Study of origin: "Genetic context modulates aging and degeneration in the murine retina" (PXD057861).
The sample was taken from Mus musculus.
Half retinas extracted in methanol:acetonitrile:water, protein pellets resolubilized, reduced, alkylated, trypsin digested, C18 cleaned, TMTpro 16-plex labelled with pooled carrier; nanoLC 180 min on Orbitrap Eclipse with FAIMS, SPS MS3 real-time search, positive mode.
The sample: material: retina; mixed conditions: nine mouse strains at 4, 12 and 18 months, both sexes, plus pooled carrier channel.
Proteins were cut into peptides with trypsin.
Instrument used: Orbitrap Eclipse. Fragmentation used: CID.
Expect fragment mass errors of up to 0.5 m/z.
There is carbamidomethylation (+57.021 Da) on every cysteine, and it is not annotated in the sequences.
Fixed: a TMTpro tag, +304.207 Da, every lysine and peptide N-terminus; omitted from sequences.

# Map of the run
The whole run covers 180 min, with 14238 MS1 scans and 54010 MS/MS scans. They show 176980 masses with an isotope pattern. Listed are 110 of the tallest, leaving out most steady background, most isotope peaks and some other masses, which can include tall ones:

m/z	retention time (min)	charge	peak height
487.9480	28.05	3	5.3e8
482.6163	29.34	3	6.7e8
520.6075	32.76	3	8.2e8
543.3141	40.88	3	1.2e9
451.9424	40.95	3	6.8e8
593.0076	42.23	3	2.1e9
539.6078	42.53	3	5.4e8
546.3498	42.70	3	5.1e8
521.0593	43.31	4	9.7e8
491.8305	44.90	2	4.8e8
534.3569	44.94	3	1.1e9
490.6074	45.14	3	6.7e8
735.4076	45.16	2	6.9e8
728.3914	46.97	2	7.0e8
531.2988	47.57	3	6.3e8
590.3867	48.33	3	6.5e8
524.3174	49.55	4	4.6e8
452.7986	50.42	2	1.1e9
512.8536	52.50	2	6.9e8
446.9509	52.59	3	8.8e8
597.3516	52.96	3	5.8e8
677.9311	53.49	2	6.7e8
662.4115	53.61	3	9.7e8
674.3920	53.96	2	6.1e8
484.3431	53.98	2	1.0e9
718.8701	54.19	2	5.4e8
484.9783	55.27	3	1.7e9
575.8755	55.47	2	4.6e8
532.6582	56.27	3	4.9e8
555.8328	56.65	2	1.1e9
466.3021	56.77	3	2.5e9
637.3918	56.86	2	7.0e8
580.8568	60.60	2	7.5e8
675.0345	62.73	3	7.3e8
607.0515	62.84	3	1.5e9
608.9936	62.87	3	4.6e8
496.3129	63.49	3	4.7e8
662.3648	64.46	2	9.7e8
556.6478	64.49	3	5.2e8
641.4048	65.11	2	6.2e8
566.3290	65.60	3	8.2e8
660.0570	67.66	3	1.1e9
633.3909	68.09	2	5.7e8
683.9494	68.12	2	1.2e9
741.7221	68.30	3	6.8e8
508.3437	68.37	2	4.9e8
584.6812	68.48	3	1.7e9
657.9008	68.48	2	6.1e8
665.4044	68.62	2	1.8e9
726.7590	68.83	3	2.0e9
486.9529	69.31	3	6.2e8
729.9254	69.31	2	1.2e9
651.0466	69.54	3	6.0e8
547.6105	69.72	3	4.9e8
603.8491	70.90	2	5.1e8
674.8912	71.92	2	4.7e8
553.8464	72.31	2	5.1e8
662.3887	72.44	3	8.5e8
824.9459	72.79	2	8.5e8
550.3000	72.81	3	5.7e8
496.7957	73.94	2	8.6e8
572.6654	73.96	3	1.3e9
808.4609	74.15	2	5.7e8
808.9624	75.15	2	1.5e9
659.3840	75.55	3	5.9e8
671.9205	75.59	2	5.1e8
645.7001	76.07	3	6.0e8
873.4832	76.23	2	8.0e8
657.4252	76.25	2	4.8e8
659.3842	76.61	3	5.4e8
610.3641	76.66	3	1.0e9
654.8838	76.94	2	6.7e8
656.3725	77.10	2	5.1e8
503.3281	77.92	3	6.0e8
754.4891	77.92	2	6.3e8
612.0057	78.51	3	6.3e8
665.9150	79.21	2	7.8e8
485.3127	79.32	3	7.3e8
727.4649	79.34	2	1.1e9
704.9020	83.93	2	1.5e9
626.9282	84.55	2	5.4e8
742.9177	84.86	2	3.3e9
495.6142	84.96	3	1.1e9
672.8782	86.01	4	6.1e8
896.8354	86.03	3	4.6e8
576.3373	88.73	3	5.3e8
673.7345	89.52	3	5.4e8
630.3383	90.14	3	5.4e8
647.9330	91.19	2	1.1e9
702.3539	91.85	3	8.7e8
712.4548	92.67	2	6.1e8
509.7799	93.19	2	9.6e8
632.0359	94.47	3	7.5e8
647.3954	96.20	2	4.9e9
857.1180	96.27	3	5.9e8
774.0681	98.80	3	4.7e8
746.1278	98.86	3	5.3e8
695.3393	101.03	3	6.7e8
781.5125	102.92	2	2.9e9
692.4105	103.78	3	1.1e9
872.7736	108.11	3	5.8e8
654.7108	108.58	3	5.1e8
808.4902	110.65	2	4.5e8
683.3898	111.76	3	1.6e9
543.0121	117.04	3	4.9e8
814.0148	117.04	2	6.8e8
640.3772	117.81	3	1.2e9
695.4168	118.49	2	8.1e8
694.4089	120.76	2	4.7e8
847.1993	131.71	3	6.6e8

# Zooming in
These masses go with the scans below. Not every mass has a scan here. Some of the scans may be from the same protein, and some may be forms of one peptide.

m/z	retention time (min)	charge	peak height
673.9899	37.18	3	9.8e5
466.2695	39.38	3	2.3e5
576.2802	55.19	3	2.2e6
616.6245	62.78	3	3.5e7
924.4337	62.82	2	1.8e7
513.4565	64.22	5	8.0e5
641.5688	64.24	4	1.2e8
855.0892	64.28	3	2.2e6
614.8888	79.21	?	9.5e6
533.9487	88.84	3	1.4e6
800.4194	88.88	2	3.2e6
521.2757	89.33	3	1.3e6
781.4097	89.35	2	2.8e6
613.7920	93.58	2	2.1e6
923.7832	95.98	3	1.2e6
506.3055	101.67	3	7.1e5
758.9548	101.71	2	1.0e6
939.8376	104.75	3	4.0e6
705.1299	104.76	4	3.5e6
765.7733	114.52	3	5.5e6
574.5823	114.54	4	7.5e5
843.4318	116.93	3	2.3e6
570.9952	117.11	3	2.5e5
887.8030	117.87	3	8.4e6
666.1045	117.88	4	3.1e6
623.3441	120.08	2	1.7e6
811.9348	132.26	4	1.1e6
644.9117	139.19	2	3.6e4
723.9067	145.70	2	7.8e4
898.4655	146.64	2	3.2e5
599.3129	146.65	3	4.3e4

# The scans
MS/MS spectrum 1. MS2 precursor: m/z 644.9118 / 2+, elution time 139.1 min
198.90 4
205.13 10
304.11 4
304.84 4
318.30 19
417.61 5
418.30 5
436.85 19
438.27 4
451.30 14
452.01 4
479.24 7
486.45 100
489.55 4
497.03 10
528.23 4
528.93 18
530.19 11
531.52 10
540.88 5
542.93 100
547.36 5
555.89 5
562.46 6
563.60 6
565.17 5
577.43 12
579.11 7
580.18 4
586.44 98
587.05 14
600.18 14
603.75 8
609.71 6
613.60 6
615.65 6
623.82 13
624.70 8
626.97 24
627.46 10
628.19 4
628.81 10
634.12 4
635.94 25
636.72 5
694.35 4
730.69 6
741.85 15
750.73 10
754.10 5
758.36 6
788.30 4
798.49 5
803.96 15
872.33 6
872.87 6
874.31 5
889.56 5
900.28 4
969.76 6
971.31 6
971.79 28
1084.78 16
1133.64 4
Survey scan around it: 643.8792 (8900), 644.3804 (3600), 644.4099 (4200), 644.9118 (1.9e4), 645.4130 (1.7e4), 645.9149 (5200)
Match: LININVLSV, probability 0.85
Ion assignments: 205.13 is y2 | 318.30 is y3 | 418.30 is b1 | 531.52 is b2 | 971.79 is b6 | 1084.78 is b7 | 627.46 is b3-H2O or y6-NH3 | 635.94 is p-H2O++

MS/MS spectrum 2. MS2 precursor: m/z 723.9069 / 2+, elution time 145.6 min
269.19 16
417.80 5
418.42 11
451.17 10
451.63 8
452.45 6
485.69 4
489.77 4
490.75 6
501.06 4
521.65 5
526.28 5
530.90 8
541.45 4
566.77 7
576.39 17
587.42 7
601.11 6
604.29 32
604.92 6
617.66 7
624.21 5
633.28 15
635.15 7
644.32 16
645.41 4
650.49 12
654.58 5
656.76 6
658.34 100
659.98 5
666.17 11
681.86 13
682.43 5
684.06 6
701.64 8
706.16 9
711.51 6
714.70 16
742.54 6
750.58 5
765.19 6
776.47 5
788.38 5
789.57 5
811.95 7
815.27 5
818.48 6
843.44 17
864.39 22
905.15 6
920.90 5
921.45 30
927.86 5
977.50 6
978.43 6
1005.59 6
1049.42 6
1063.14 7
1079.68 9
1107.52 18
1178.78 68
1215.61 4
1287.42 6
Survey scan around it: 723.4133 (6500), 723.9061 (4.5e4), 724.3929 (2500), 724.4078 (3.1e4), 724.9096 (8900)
Match: LADLFGWAHL, probability 0.99
Ion assignments: 269.19 is y2 | 526.28 is y4 | 843.44 is y7 | 418.42 is b1 | 604.29 is b3 | 864.39 is b5 | 921.45 is b6 | 1107.52 is b7 | 1178.78 is b8 | 658.34 is b9++ | 576.39 is a3 | 1079.68 is a7 | 714.70 is p-H2O++

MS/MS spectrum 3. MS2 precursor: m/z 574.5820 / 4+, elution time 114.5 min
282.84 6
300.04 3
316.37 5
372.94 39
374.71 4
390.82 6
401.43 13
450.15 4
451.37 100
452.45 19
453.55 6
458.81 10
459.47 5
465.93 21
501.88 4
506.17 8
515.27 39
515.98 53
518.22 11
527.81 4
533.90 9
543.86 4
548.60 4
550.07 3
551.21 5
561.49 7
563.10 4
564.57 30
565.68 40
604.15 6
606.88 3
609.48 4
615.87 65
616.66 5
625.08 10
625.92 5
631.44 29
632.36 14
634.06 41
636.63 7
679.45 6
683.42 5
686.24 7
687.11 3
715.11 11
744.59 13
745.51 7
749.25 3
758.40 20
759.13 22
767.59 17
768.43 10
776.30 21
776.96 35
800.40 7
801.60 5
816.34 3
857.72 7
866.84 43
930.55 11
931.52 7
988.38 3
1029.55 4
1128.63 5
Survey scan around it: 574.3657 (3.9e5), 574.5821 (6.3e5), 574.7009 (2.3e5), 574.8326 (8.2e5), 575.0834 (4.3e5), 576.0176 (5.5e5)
Match: VNIIGEVVDQGSTDLK, probability 0.99
Ion assignments: 451.37 is y1 | 564.57 is y2 | 679.45 is y3 | 390.82 is y4++ | 634.06 is y9++ | 683.42 is y10++ | 776.30 is y12++ | 518.22 is b2 | 631.44 is b3 | 744.59 is b4 | 372.94 is b4++ | 401.43 is b5++ | 930.55 is b6 | 465.93 is b6++ | 1029.55 is b7 | 1128.63 is b8 | 715.11 is b11++ | 758.40 is b12++ | 866.84 is b14++ | 625.08 is y9-H2O++ | 767.59 is y12-H2O++ | 452.45 is y1 isotope | 632.36 is b3 isotope | 745.51 is b4 isotope | 931.52 is b6 isotope

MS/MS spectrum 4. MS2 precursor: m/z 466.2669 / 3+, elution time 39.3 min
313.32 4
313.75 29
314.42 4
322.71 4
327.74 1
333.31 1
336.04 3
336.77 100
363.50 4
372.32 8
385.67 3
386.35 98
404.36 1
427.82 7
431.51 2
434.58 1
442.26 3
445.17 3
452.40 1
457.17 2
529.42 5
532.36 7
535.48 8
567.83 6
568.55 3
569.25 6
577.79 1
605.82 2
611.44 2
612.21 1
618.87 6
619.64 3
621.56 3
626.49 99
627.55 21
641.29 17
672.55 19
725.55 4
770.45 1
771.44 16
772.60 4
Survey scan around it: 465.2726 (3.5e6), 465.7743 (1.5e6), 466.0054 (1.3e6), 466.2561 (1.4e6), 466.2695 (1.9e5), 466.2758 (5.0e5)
Match: TEHVPSGPLR, probability 0.99
Ion assignments: 442.26 is y4 | 529.42 is y5 | 626.49 is y6 | 313.75 is y6++ | 725.55 is y7 | 363.50 is y7++ | 535.48 is b2 | 672.55 is b3 | 336.77 is b3++ | 771.44 is b4 | 386.35 is b4++ | 627.55 is y6 isotope | 772.60 is b4 isotope

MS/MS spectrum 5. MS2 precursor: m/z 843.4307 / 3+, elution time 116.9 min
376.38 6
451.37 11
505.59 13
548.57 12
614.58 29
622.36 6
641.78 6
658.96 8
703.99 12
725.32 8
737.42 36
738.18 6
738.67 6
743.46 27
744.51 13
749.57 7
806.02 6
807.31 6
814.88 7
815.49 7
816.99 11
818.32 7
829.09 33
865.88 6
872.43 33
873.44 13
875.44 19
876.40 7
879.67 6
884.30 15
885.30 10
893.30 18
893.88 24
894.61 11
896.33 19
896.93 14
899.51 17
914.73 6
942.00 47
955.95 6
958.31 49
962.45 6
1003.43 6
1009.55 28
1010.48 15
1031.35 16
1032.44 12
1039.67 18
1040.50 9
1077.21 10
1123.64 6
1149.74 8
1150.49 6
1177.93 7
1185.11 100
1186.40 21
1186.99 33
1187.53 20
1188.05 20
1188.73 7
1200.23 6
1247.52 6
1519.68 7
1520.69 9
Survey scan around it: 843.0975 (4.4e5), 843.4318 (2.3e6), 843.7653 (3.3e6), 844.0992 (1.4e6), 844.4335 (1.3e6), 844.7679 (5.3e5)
Match: AFVDFFSQCLHEEYK, probability 0.99
Ion assignments: 451.37 is y1 | 743.46 is y3 | 872.43 is y4 | 1009.55 is y5 | 641.78 is y7++ | 749.57 is y9++ | 896.33 is y11++ | 1003.43 is y13++ | 1077.21 is y14++ | 376.38 is b1 | 622.36 is b3 | 737.42 is b4 | 703.99 is b9++ | 1519.68 is b10 | 829.09 is b11++ | 893.88 is b12++ | 958.31 is b13++ | 1039.67 is b14++ | 725.32 is y3-H2O | 744.51 is y3 isotope | 873.44 is y4 isotope | 1010.48 is y5 isotope

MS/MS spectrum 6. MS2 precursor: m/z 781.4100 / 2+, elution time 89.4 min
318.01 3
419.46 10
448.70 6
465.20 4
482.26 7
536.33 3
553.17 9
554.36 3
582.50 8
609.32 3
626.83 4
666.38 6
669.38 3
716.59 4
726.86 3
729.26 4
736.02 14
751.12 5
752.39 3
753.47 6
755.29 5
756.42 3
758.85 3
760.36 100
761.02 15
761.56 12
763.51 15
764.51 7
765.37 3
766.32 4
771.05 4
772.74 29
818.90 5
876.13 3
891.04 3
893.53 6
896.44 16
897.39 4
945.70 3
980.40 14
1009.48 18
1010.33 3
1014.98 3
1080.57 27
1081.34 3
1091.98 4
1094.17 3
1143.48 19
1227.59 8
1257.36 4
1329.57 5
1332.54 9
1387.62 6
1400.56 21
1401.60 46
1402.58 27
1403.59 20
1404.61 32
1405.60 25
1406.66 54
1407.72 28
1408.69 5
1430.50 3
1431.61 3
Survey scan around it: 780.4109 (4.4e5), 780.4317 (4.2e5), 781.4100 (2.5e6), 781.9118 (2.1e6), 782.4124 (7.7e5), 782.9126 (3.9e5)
Match: NYSNLLAFCR, probability 0.99
Ion assignments: 553.17 is y4 | 666.38 is y5 | 893.53 is y7 | 980.40 is y8 | 1143.48 is y9 | 669.38 is b3 | 896.44 is b5 | 1009.48 is b6 | 1080.57 is b7 | 1227.59 is b8 | 1387.62 is b9 | 318.01 is y2-NH3 | 465.20 is y3-NH3 | 766.32 is b4-NH3 | 755.29 is a4 | 897.39 is b5 isotope | 1010.33 is b6 isotope

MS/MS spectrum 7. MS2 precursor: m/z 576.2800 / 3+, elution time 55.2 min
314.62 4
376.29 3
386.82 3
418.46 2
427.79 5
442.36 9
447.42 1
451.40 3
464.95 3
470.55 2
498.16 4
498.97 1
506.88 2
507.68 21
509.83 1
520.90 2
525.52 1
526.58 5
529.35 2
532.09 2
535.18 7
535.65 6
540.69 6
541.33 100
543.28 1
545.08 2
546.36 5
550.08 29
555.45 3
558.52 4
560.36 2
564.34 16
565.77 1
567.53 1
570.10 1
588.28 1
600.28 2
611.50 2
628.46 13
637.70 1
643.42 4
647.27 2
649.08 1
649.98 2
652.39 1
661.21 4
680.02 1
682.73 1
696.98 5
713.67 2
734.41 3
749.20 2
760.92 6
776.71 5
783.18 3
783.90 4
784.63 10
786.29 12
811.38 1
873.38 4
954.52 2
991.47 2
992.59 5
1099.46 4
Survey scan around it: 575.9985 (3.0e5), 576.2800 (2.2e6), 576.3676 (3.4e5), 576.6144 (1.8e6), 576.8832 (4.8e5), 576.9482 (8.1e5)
Match: HWPEWGSHAQTS, probability 0.98
Ion assignments: 873.38 is y8 | 1099.46 is y10 | 643.42 is y11++ | 442.36 is b1 | 628.46 is b2 | 427.79 is b4++ | 520.90 is b5++ | 696.98 is b9++ | 760.92 is b10++ | 507.68 is b10+++ | 541.33 is b11+++ or y10-H2O++

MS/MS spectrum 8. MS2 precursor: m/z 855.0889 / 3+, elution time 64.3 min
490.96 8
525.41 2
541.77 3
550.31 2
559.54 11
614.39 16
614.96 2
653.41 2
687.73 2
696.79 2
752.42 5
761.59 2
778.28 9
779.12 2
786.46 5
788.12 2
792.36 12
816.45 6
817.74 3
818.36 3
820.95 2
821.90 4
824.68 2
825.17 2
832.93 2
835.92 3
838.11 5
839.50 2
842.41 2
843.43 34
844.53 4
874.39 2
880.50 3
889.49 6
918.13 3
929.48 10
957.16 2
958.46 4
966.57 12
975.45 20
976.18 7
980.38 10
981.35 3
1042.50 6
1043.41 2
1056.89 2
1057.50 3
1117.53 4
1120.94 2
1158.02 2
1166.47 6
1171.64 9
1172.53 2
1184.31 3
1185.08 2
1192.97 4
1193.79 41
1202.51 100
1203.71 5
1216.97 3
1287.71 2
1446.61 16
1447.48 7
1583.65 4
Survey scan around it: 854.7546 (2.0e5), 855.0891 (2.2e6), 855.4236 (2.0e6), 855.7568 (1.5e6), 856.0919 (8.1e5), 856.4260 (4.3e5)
Match: GYQYILECDHHGGDYK, probability 0.99
Ion assignments: 614.39 is y2 | 786.46 is y4 | 843.43 is y5 | 980.38 is y6 | 490.96 is y6++ | 1117.53 is y7 | 559.54 is y7++ | 696.79 is y9++ | 874.39 is y12++ | 525.41 is b2 | 653.41 is b3 | 816.45 is b4 | 929.48 is b5 | 1042.50 is b6 | 1171.64 is b7 | 1446.61 is b9 | 1583.65 is b10 | 792.36 is b10++ | 889.49 is b12++ | 918.13 is b13++ | 975.45 is b14++ | 1056.89 is b15++ | 966.57 is b14-H2O++ | 844.53 is y5 isotope | 981.35 is y6 isotope | 1043.41 is b6 isotope | 1172.53 is b7 isotope | 1447.48 is b9 isotope

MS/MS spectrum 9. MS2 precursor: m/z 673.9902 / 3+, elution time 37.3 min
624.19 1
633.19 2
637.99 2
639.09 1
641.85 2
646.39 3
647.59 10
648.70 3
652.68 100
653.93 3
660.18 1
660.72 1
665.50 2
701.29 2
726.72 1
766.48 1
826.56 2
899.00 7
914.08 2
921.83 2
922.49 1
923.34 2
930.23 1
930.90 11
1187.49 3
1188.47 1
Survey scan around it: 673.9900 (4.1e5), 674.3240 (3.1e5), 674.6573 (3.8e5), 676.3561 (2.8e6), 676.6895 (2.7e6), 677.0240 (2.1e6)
Match: RM(ox)EFTSSCPNVSER, probability 0.60
Ion assignments: 923.34 is b13++ | 633.19 is y11-H2O++

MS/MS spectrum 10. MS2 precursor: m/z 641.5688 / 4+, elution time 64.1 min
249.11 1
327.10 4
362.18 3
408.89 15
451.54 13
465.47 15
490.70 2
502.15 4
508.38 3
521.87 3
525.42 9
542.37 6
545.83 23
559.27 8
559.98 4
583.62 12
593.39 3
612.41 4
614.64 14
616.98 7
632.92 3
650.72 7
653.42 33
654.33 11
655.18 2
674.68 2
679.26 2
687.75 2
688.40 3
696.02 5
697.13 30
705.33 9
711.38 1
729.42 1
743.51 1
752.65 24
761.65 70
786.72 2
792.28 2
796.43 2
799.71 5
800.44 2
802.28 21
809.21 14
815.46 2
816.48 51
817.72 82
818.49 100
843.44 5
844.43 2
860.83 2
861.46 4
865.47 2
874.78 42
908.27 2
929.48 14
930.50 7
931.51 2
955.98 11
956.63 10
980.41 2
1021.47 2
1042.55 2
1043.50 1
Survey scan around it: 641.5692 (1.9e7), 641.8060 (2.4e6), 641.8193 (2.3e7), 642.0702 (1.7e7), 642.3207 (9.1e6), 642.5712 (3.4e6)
Same neutral mass as scan 8, in a different charge state and at about the same time. The peaks in common include that scan's b3, b4, b5, b6, y2, y5, y9++ and y12++.
Match: GYQYILECDHHGGDYK, probability 0.99
Ion assignments: 451.54 is y1 | 614.64 is y2 | 843.44 is y5 | 616.98 is y8++ | 697.13 is y9++ | 761.65 is y10++ | 817.72 is y11++ | 545.83 is y11+++ | 874.78 is y12++ | 583.62 is y12+++ | 955.98 is y13++ | 362.18 is b1 | 525.42 is b2 | 653.42 is b3 | 816.48 is b4 | 408.89 is b4++ | 929.48 is b5 | 1042.55 is b6 | 705.33 is b15+++ | 752.65 is y10-H2O++ | 809.21 is y11-H2O++ | 654.33 is b3 isotope | 844.43 is y5 isotope | 930.50 is b5 isotope | 1043.50 is b6 isotope

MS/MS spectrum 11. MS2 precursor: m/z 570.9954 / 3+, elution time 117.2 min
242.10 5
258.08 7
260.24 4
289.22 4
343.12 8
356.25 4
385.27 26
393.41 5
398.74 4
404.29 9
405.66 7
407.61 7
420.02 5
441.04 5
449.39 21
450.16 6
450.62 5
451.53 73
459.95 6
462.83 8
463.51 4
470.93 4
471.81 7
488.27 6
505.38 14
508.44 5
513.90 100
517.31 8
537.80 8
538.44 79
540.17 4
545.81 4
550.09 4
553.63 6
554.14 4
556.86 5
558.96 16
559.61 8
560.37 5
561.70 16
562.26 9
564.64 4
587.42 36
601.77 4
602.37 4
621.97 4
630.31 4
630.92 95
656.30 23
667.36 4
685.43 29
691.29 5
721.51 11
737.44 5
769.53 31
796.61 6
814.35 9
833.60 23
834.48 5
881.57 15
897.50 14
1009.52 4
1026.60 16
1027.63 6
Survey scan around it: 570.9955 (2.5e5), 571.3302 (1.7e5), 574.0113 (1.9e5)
Match: FGFLQEFSK, probability 0.99
Ion assignments: 451.53 is y1 | 538.44 is y2 | 685.43 is y3 | 814.35 is y4 | 471.81 is y5++ | 656.30 is b3 | 769.53 is b4 | 385.27 is b4++ | 897.50 is b5 | 449.39 is b5++ | 1026.60 is b6 | 513.90 is b6++ | 587.42 is b7++ | 462.83 is y5-H2O++ | 1027.63 is b6 isotope

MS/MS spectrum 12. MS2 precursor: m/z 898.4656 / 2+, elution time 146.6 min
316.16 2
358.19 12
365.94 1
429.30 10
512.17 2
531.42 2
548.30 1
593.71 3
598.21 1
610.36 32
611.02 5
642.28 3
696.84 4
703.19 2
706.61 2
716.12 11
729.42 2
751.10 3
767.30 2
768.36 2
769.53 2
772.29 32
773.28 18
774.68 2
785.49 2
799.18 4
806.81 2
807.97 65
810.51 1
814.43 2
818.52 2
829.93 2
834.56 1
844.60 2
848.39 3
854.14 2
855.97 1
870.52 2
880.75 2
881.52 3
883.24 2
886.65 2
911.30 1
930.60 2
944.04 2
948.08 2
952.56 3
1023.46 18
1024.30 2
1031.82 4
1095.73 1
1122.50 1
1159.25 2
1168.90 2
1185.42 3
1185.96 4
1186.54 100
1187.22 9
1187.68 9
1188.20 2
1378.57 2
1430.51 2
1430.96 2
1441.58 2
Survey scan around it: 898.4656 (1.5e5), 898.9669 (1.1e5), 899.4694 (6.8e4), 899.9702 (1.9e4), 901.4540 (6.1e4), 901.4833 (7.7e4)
Match: LSFDNAAYPFLAY, probability 0.99
Ion assignments: 610.36 is y5 | 881.52 is b5 | 952.56 is b6 | 1023.46 is b7 | 1186.54 is b8 | 1024.30 is b7 isotope

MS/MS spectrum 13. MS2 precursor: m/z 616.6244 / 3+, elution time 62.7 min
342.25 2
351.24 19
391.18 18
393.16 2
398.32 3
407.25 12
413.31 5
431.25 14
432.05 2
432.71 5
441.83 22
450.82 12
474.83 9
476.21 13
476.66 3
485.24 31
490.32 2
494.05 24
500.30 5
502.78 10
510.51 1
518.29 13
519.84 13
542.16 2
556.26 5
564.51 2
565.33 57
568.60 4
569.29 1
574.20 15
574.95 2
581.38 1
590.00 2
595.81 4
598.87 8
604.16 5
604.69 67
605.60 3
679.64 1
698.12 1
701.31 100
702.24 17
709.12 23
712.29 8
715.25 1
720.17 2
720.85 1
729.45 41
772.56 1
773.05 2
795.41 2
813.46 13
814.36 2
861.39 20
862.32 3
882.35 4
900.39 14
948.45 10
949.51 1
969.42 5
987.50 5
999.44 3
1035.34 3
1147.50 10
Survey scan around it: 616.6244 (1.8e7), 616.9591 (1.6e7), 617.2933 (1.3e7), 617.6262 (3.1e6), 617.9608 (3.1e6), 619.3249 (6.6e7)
Match: MEFTSSCPNVSER, probability 0.99
Ion assignments: 391.18 is y3 | 604.16 is y5 | 701.31 is y6 | 351.24 is y6++ | 861.39 is y7 | 431.25 is y7++ | 948.45 is y8 | 474.83 is y8++ | 1035.34 is y9 | 518.29 is y9++ | 565.33 is b2 | 712.29 is b3 | 813.46 is b4 | 407.25 is b4++ | 900.39 is b5 | 450.82 is b5++ | 987.50 is b6 | 494.05 is b6++ | 1147.50 is b7 | 574.20 is b7++ | 729.45 is b10++ | 342.25 is y6-H2O++ | 882.35 is b5-H2O | 969.42 is b6-H2O | 485.24 is b6-H2O++ | 702.24 is y6 isotope | 814.36 is b4 isotope | 862.32 is y7 isotope | 949.51 is y8 isotope

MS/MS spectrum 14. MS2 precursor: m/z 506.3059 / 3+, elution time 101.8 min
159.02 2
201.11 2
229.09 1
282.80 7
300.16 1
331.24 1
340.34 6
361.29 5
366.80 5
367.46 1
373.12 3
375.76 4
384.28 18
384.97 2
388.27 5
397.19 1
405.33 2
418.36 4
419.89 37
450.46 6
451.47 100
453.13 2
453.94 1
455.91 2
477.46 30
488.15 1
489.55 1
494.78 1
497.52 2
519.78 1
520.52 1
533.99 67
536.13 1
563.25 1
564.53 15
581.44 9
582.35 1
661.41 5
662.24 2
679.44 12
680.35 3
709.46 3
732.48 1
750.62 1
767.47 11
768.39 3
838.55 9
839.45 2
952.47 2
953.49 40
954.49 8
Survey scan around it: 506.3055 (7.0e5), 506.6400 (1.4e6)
Match: LYWADLK, probability 0.99
Ion assignments: 451.47 is y1 | 564.53 is y2 | 282.80 is y2++ | 679.44 is y3 | 340.34 is y3++ | 375.76 is y4++ | 418.36 is b1 | 581.44 is b2 | 767.47 is b3 | 384.28 is b3++ | 838.55 is b4 | 419.89 is b4++ | 953.49 is b5 | 477.46 is b5++ | 533.99 is b6++ | 661.41 is y3-H2O | 366.80 is y4-H2O++ | 582.35 is b2 isotope | 662.24 is y3-H2O isotope | 680.35 is y3 isotope | 768.39 is b3 isotope | 839.45 is b4 isotope | 954.49 is b5 isotope

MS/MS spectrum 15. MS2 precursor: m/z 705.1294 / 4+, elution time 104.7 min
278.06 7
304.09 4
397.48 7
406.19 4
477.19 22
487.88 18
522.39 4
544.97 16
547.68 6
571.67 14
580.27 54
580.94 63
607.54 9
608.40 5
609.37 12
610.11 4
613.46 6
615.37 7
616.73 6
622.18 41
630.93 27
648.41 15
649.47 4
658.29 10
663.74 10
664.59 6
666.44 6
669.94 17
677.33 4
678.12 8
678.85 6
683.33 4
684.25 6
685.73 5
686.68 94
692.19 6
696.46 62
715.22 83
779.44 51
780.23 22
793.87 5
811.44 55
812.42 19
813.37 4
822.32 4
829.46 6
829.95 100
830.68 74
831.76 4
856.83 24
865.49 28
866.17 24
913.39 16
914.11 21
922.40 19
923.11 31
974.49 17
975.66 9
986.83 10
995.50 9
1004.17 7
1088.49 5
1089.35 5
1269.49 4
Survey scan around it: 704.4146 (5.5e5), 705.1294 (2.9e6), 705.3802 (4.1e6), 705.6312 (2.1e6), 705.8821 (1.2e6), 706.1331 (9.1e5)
Match: LETYYNATEPVISFYDKR, probability 0.99
Ion assignments: 607.54 is y2 | 666.44 is y8++ | 715.22 is y9++ | 477.19 is y9+++ | 779.44 is y10++ | 829.95 is y11++ | 865.49 is y12++ | 922.40 is y13++ | 1004.17 is y14++ | 669.94 is y14+++ | 648.41 is b3 | 811.44 is b4 | 974.49 is b5 | 487.88 is b5++ | 1088.49 is b6 | 544.97 is b6++ | 580.27 is b7++ | 630.93 is b8++ | 913.39 is y13-H2O++ | 686.68 is b9-H2O++ | 995.50 is y14-NH3++ or y14-H2O++ | 649.47 is b3 isotope | 812.42 is b4 isotope | 975.66 is b5 isotope

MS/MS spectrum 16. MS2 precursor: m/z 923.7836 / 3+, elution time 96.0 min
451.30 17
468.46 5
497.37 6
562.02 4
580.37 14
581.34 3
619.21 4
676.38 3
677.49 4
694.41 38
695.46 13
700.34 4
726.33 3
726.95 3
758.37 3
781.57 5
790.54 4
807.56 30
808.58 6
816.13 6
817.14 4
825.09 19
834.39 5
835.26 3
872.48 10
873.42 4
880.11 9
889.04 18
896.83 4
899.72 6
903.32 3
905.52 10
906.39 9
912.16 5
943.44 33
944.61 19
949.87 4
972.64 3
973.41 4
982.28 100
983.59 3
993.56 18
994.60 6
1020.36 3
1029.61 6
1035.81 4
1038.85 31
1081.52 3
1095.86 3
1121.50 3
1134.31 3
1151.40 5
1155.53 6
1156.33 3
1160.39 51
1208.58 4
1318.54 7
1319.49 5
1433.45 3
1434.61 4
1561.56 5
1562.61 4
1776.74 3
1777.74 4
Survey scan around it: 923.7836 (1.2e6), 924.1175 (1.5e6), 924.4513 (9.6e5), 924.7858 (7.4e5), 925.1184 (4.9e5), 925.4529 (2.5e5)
Match: YTMGDAPDYDQSQWLNEK, probability 0.99
Ion assignments: 451.30 is y1 | 580.37 is y2 | 694.41 is y3 | 807.56 is y4 | 993.56 is y5 | 497.37 is y5++ | 1121.50 is y6 | 1208.58 is y7 | 726.33 is y9++ | 700.34 is b3 | 872.48 is b5 | 943.44 is b6 | 1155.53 is b8 | 1318.54 is b9 | 1561.56 is b11 | 781.57 is b11++ | 825.09 is b12++ | 1776.74 is b13 | 889.04 is b13++ | 982.28 is b14++ | 1038.85 is b15++ | 1160.39 is b17++ | 676.38 is y3-H2O | 790.54 is y4-NH3 | 880.11 is b13-H2O++ | 1029.61 is b15-H2O++ | 581.34 is y2 isotope | 695.46 is y3 isotope | 808.58 is y4 isotope | 873.42 is b5 isotope | 944.61 is b6 isotope | 994.60 is y5 isotope | 1156.33 is b8 isotope | 1319.49 is b9 isotope | 1562.61 is b11 isotope | 1777.74 is b13 isotope

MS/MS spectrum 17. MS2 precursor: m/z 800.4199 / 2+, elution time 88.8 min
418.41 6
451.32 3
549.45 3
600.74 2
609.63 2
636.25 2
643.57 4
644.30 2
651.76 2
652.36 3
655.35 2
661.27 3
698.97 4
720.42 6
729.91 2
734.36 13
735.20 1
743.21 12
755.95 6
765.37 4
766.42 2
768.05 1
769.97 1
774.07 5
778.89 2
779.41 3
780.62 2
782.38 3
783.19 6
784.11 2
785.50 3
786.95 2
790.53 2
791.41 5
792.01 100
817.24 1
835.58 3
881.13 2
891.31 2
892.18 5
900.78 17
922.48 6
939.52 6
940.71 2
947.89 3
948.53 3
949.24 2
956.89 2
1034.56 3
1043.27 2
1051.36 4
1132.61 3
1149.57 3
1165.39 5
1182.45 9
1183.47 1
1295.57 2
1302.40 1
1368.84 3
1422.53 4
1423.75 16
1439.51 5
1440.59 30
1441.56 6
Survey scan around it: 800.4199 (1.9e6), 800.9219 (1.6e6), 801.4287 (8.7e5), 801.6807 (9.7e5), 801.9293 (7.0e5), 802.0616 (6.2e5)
Match: LMSFRPICSAN, probability 0.99
Ion assignments: 661.27 is y6 | 1051.36 is y9 | 1182.45 is y10 | 418.41 is b1 | 549.45 is b2 | 636.25 is b3 | 783.19 is b4 | 939.52 is b5 | 1149.57 is b7 | 734.36 is b10++ | 644.30 is y6-NH3 | 1034.56 is y9-NH3 | 1165.39 is y10-NH3 | 765.37 is b4-H2O | 922.48 is b5-NH3 | 1132.61 is b7-NH3 | 791.41 is p-H2O++ | 766.42 is b4-H2O isotope | 784.11 is b4 isotope | 940.71 is b5 isotope | 1183.47 is y10 isotope

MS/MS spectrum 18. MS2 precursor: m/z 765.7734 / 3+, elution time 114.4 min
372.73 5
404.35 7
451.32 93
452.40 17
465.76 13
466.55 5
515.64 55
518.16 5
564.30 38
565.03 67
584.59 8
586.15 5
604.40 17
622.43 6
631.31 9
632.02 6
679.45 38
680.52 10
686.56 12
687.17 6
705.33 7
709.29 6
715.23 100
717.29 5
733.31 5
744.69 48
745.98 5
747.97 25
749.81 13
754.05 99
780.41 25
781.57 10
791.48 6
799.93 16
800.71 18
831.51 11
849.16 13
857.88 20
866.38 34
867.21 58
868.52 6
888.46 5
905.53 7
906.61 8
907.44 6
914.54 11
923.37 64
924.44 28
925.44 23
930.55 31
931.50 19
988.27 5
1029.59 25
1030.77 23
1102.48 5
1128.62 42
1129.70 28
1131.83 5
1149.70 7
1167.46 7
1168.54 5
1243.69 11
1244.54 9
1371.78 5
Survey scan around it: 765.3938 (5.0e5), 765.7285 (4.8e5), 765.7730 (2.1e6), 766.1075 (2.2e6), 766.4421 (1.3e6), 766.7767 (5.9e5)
Same neutral mass as scan 3, in a different charge state and at about the same time. The peaks in common include that scan's b6++, b7, b8, b11++, b14++, y1, y2 and y3.
Match: VNIIGEVVDQGSTDLK, probability 0.99
Ion assignments: 451.32 is y1 | 564.30 is y2 | 679.45 is y3 | 780.41 is y4 | 924.44 is y6 | 1167.46 is y8 | 747.97 is y11++ | 404.35 is b1 | 518.16 is b2 | 631.31 is b3 | 930.55 is b6 | 465.76 is b6++ | 1029.59 is b7 | 1128.62 is b8 | 565.03 is b8++ | 1243.69 is b9 | 622.43 is b9++ | 1371.78 is b10 | 686.56 is b10++ | 715.23 is b11++ | 866.38 is b14++ | 923.37 is b15++ | 799.93 is b13-H2O++ | 857.88 is b14-H2O++ or b14-NH3++ | 452.40 is y1 isotope | 680.52 is y3 isotope | 781.57 is y4 isotope | 931.50 is b6 isotope | 1129.70 is b8 isotope | 1168.54 is y8 isotope | 1244.54 is b9 isotope

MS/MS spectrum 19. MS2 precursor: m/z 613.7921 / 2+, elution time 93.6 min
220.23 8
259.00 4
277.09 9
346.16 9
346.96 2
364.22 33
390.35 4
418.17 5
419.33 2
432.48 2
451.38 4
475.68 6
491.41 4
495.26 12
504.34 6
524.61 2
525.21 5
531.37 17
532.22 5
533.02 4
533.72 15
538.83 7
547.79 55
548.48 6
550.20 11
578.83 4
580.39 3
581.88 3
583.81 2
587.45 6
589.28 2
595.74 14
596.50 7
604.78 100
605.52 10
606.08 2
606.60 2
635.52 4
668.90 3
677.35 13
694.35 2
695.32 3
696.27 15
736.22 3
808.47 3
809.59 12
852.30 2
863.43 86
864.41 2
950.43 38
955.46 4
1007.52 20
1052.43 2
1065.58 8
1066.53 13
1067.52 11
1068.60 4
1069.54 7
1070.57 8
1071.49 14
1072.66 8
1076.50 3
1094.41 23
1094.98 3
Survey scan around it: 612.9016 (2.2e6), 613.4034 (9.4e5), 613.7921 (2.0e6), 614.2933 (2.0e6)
Match: WDAWSGSN, probability 0.99
Ion assignments: 220.23 is y2 | 277.09 is y3 | 364.22 is y4 | 550.20 is y5 | 736.22 is y7 | 491.41 is b1 | 677.35 is b3 | 863.43 is b4 | 950.43 is b5 | 1007.52 is b6 | 1094.41 is b7 | 259.00 is y3-H2O | 346.16 is y4-H2O | 1076.50 is b7-H2O | 1066.53 is a7 | 604.78 is p-H2O++ | 864.41 is b4 isotope

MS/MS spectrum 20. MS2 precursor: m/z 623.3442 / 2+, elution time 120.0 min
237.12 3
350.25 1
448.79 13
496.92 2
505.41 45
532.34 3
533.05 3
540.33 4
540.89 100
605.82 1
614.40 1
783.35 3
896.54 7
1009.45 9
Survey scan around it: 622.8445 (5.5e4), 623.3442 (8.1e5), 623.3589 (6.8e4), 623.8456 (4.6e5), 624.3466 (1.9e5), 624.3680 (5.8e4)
Against scan 6, this peptide measures about 316.13 Da lighter. The peaks in common include scan 6's b5 and b6. Moved by the same mass: that scan's y4 to 237.12 (y2 here), y5 to 350.25 (y3 here).
Match: NYSNLLAF, probability 0.90
Ion assignments: 237.12 is y2 | 350.25 is y3 | 783.35 is b4 | 896.54 is b5 | 1009.45 is b6

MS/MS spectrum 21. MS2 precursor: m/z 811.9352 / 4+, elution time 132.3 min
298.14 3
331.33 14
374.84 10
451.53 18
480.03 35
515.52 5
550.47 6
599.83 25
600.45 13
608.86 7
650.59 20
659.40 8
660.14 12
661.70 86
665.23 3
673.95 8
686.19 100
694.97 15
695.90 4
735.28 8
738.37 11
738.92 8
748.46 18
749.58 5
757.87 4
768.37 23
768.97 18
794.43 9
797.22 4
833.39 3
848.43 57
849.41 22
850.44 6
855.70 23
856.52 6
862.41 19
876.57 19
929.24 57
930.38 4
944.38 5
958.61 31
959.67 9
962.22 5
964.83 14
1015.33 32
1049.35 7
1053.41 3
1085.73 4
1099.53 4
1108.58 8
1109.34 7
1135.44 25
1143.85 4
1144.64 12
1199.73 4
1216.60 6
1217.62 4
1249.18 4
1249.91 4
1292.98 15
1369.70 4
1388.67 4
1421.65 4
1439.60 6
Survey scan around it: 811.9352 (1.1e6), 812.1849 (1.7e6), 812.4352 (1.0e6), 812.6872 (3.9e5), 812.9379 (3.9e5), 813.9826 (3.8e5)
Match: SDVEIPATVTAFSFEDDSAPLSPLK, probability 0.99
Ion assignments: 331.33 is y3++ | 748.46 is y4 | 374.84 is y4++ | 958.61 is y6 | 480.03 is y6++ | 515.52 is y7++ | 673.95 is y10++ | 738.37 is y11++ | 855.70 is y13++ | 929.24 is y14++ | 964.83 is y15++ | 1015.33 is y16++ | 1369.70 is y23++ | 735.28 is b4 | 848.43 is b5 | 1216.60 is b9 | 659.40 is b10++ | 694.97 is b11++ | 768.37 is b12++ | 1108.58 is b18++ | 1249.18 is b21++ | 1292.98 is b22++ | 876.57 is b14-H2O++ | 749.58 is y4 isotope | 849.41 is b5 isotope | 959.67 is y6 isotope | 1217.62 is b9 isotope

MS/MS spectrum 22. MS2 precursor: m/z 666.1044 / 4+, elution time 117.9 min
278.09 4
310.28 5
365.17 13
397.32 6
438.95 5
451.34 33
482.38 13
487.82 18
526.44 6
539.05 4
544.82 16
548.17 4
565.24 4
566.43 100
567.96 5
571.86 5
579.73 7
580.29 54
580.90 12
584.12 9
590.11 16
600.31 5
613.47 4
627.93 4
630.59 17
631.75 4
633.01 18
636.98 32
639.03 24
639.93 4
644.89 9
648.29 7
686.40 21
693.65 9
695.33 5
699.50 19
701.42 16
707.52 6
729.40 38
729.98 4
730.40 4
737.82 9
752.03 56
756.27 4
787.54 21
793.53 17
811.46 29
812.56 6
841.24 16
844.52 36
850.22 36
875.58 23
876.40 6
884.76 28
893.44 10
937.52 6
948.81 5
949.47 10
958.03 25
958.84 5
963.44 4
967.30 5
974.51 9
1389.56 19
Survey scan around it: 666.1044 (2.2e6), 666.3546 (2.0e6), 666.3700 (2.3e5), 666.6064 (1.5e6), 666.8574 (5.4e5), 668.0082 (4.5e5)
Compared with scan 15, the neutral mass is about 156.10 Da lighter. The peaks in common include scan 15's b3, b4, b5, b5++, b6++ and b7++. Shifted by that mass, divided by the ion's charge: scan 15's y2 to 451.34 (y1 here), y9++ to 636.98 (y8++ here), y10++ to 701.42 (y9++ here), y11++ to 752.03 (y10++ here), y12++ to 787.54 (y11++ here).
Match: LETYYNATEPVISFYDK, probability 0.99
Ion assignments: 451.34 is y1 | 566.43 is y2 | 729.40 is y3 | 365.17 is y3++ | 438.95 is y4++ | 963.44 is y5 | 482.38 is y5++ | 539.05 is y6++ | 636.98 is y8++ | 701.42 is y9++ | 752.03 is y10++ | 787.54 is y11++ | 844.52 is y12++ | 648.29 is b3 | 811.46 is b4 | 974.51 is b5 | 487.82 is b5++ | 544.82 is b6++ | 580.29 is b7++ | 1389.56 is b9 | 695.33 is b9++ | 850.22 is b12++ | 893.44 is b13++ | 627.93 is y8-H2O++ | 686.40 is b9-H2O++ | 841.24 is b12-H2O++ | 884.76 is b13-H2O++ | 958.03 is b14-H2O++ | 793.53 is b11++ or b4-H2O | 812.56 is b4 isotope

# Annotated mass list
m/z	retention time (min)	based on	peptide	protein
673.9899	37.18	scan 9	RM(ox)EFTSSCPNVSER (uncertain)	Cryba1, if the peptide is right
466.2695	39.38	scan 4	TEHVPSGPLR	Prrc2c
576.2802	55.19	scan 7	HWPEWGSHAQTS	Cryba1
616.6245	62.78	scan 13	MEFTSSCPNVSER	Cryba1
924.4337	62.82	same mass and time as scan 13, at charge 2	MEFTSSCPNVSER	Cryba1
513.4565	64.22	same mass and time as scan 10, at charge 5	GYQYILECDHHGGDYK	Cryba1
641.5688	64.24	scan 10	GYQYILECDHHGGDYK	Cryba1
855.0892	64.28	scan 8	GYQYILECDHHGGDYK	Cryba1
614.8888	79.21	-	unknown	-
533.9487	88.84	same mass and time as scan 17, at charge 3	LMSFRPICSAN	Cryba1
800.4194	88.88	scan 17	LMSFRPICSAN	Cryba1
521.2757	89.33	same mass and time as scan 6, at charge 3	NYSNLLAFCR	Mtx2
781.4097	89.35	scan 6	NYSNLLAFCR	Mtx2
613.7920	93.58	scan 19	WDAWSGSN	Cryba1
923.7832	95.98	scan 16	YTMGDAPDYDQSQWLNEK	Gstm7
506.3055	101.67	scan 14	LYWADLK	Tfrc
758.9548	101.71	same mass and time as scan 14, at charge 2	LYWADLK	Tfrc
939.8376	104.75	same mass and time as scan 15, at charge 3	LETYYNATEPVISFYDKR	Ak1
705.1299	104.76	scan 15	LETYYNATEPVISFYDKR	Ak1
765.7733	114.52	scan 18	VNIIGEVVDQGSTDLK	Add3
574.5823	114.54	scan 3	VNIIGEVVDQGSTDLK	Add3
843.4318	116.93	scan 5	AFVDFFSQCLHEEYK	Hsd17b12
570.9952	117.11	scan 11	FGFLQEFSK	Cntn2
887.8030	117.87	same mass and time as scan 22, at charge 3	LETYYNATEPVISFYDK	Ak1
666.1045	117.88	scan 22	LETYYNATEPVISFYDK	Ak1
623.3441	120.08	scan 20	NYSNLLAF	Mtx2
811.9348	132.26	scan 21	SDVEIPATVTAFSFEDDSAPLSPLK	Add3
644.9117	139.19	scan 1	LININVLSV	Hsd17b12
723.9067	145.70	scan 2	LADLFGWAHL	Add3
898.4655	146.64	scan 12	LSFDNAAYPFLAY	Tfrc
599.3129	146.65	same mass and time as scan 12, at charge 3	LSFDNAAYPFLAY	Tfrc

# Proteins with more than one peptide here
- Scans 1 and 5: 2 peptides of Very-long-chain 3-oxoacyl-CoA reductase (Hsd17b12, O70503). These scans cover residues 157-165 and 207-221 of its 312 residues.
- Scans 2, 3, 18 and 21: 3 peptides of Gamma-adducin (Add3, Q9QYB5). These scans cover residues 147-156, 192-207 and 402-426 of its 706 residues.
- Scans 6 and 20: 2 peptides of Metaxin-2 (Mtx2, O88441). These scans cover residues 238-247 of its 263 residues.
- Scans 7, 8, 10, 13, 17 and 19: 5 peptides of Beta-crystallin A1 (Cryba1, P02525). These scans cover residues 29-41, 79-86, 93-103 and 161-188 of its 198 residues. Scan 9 may belong here too.
- Scans 12 and 14: 2 peptides of Transferrin receptor protein 1 (Tfrc, Q62351). These scans cover residues 124-130 and 538-550 of its 763 residues.
- Scans 15 and 22: 2 peptides of Adenylate kinase isoenzyme 1 (Ak1, Q9R0Y5). These scans cover residues 150-167 of its 194 residues.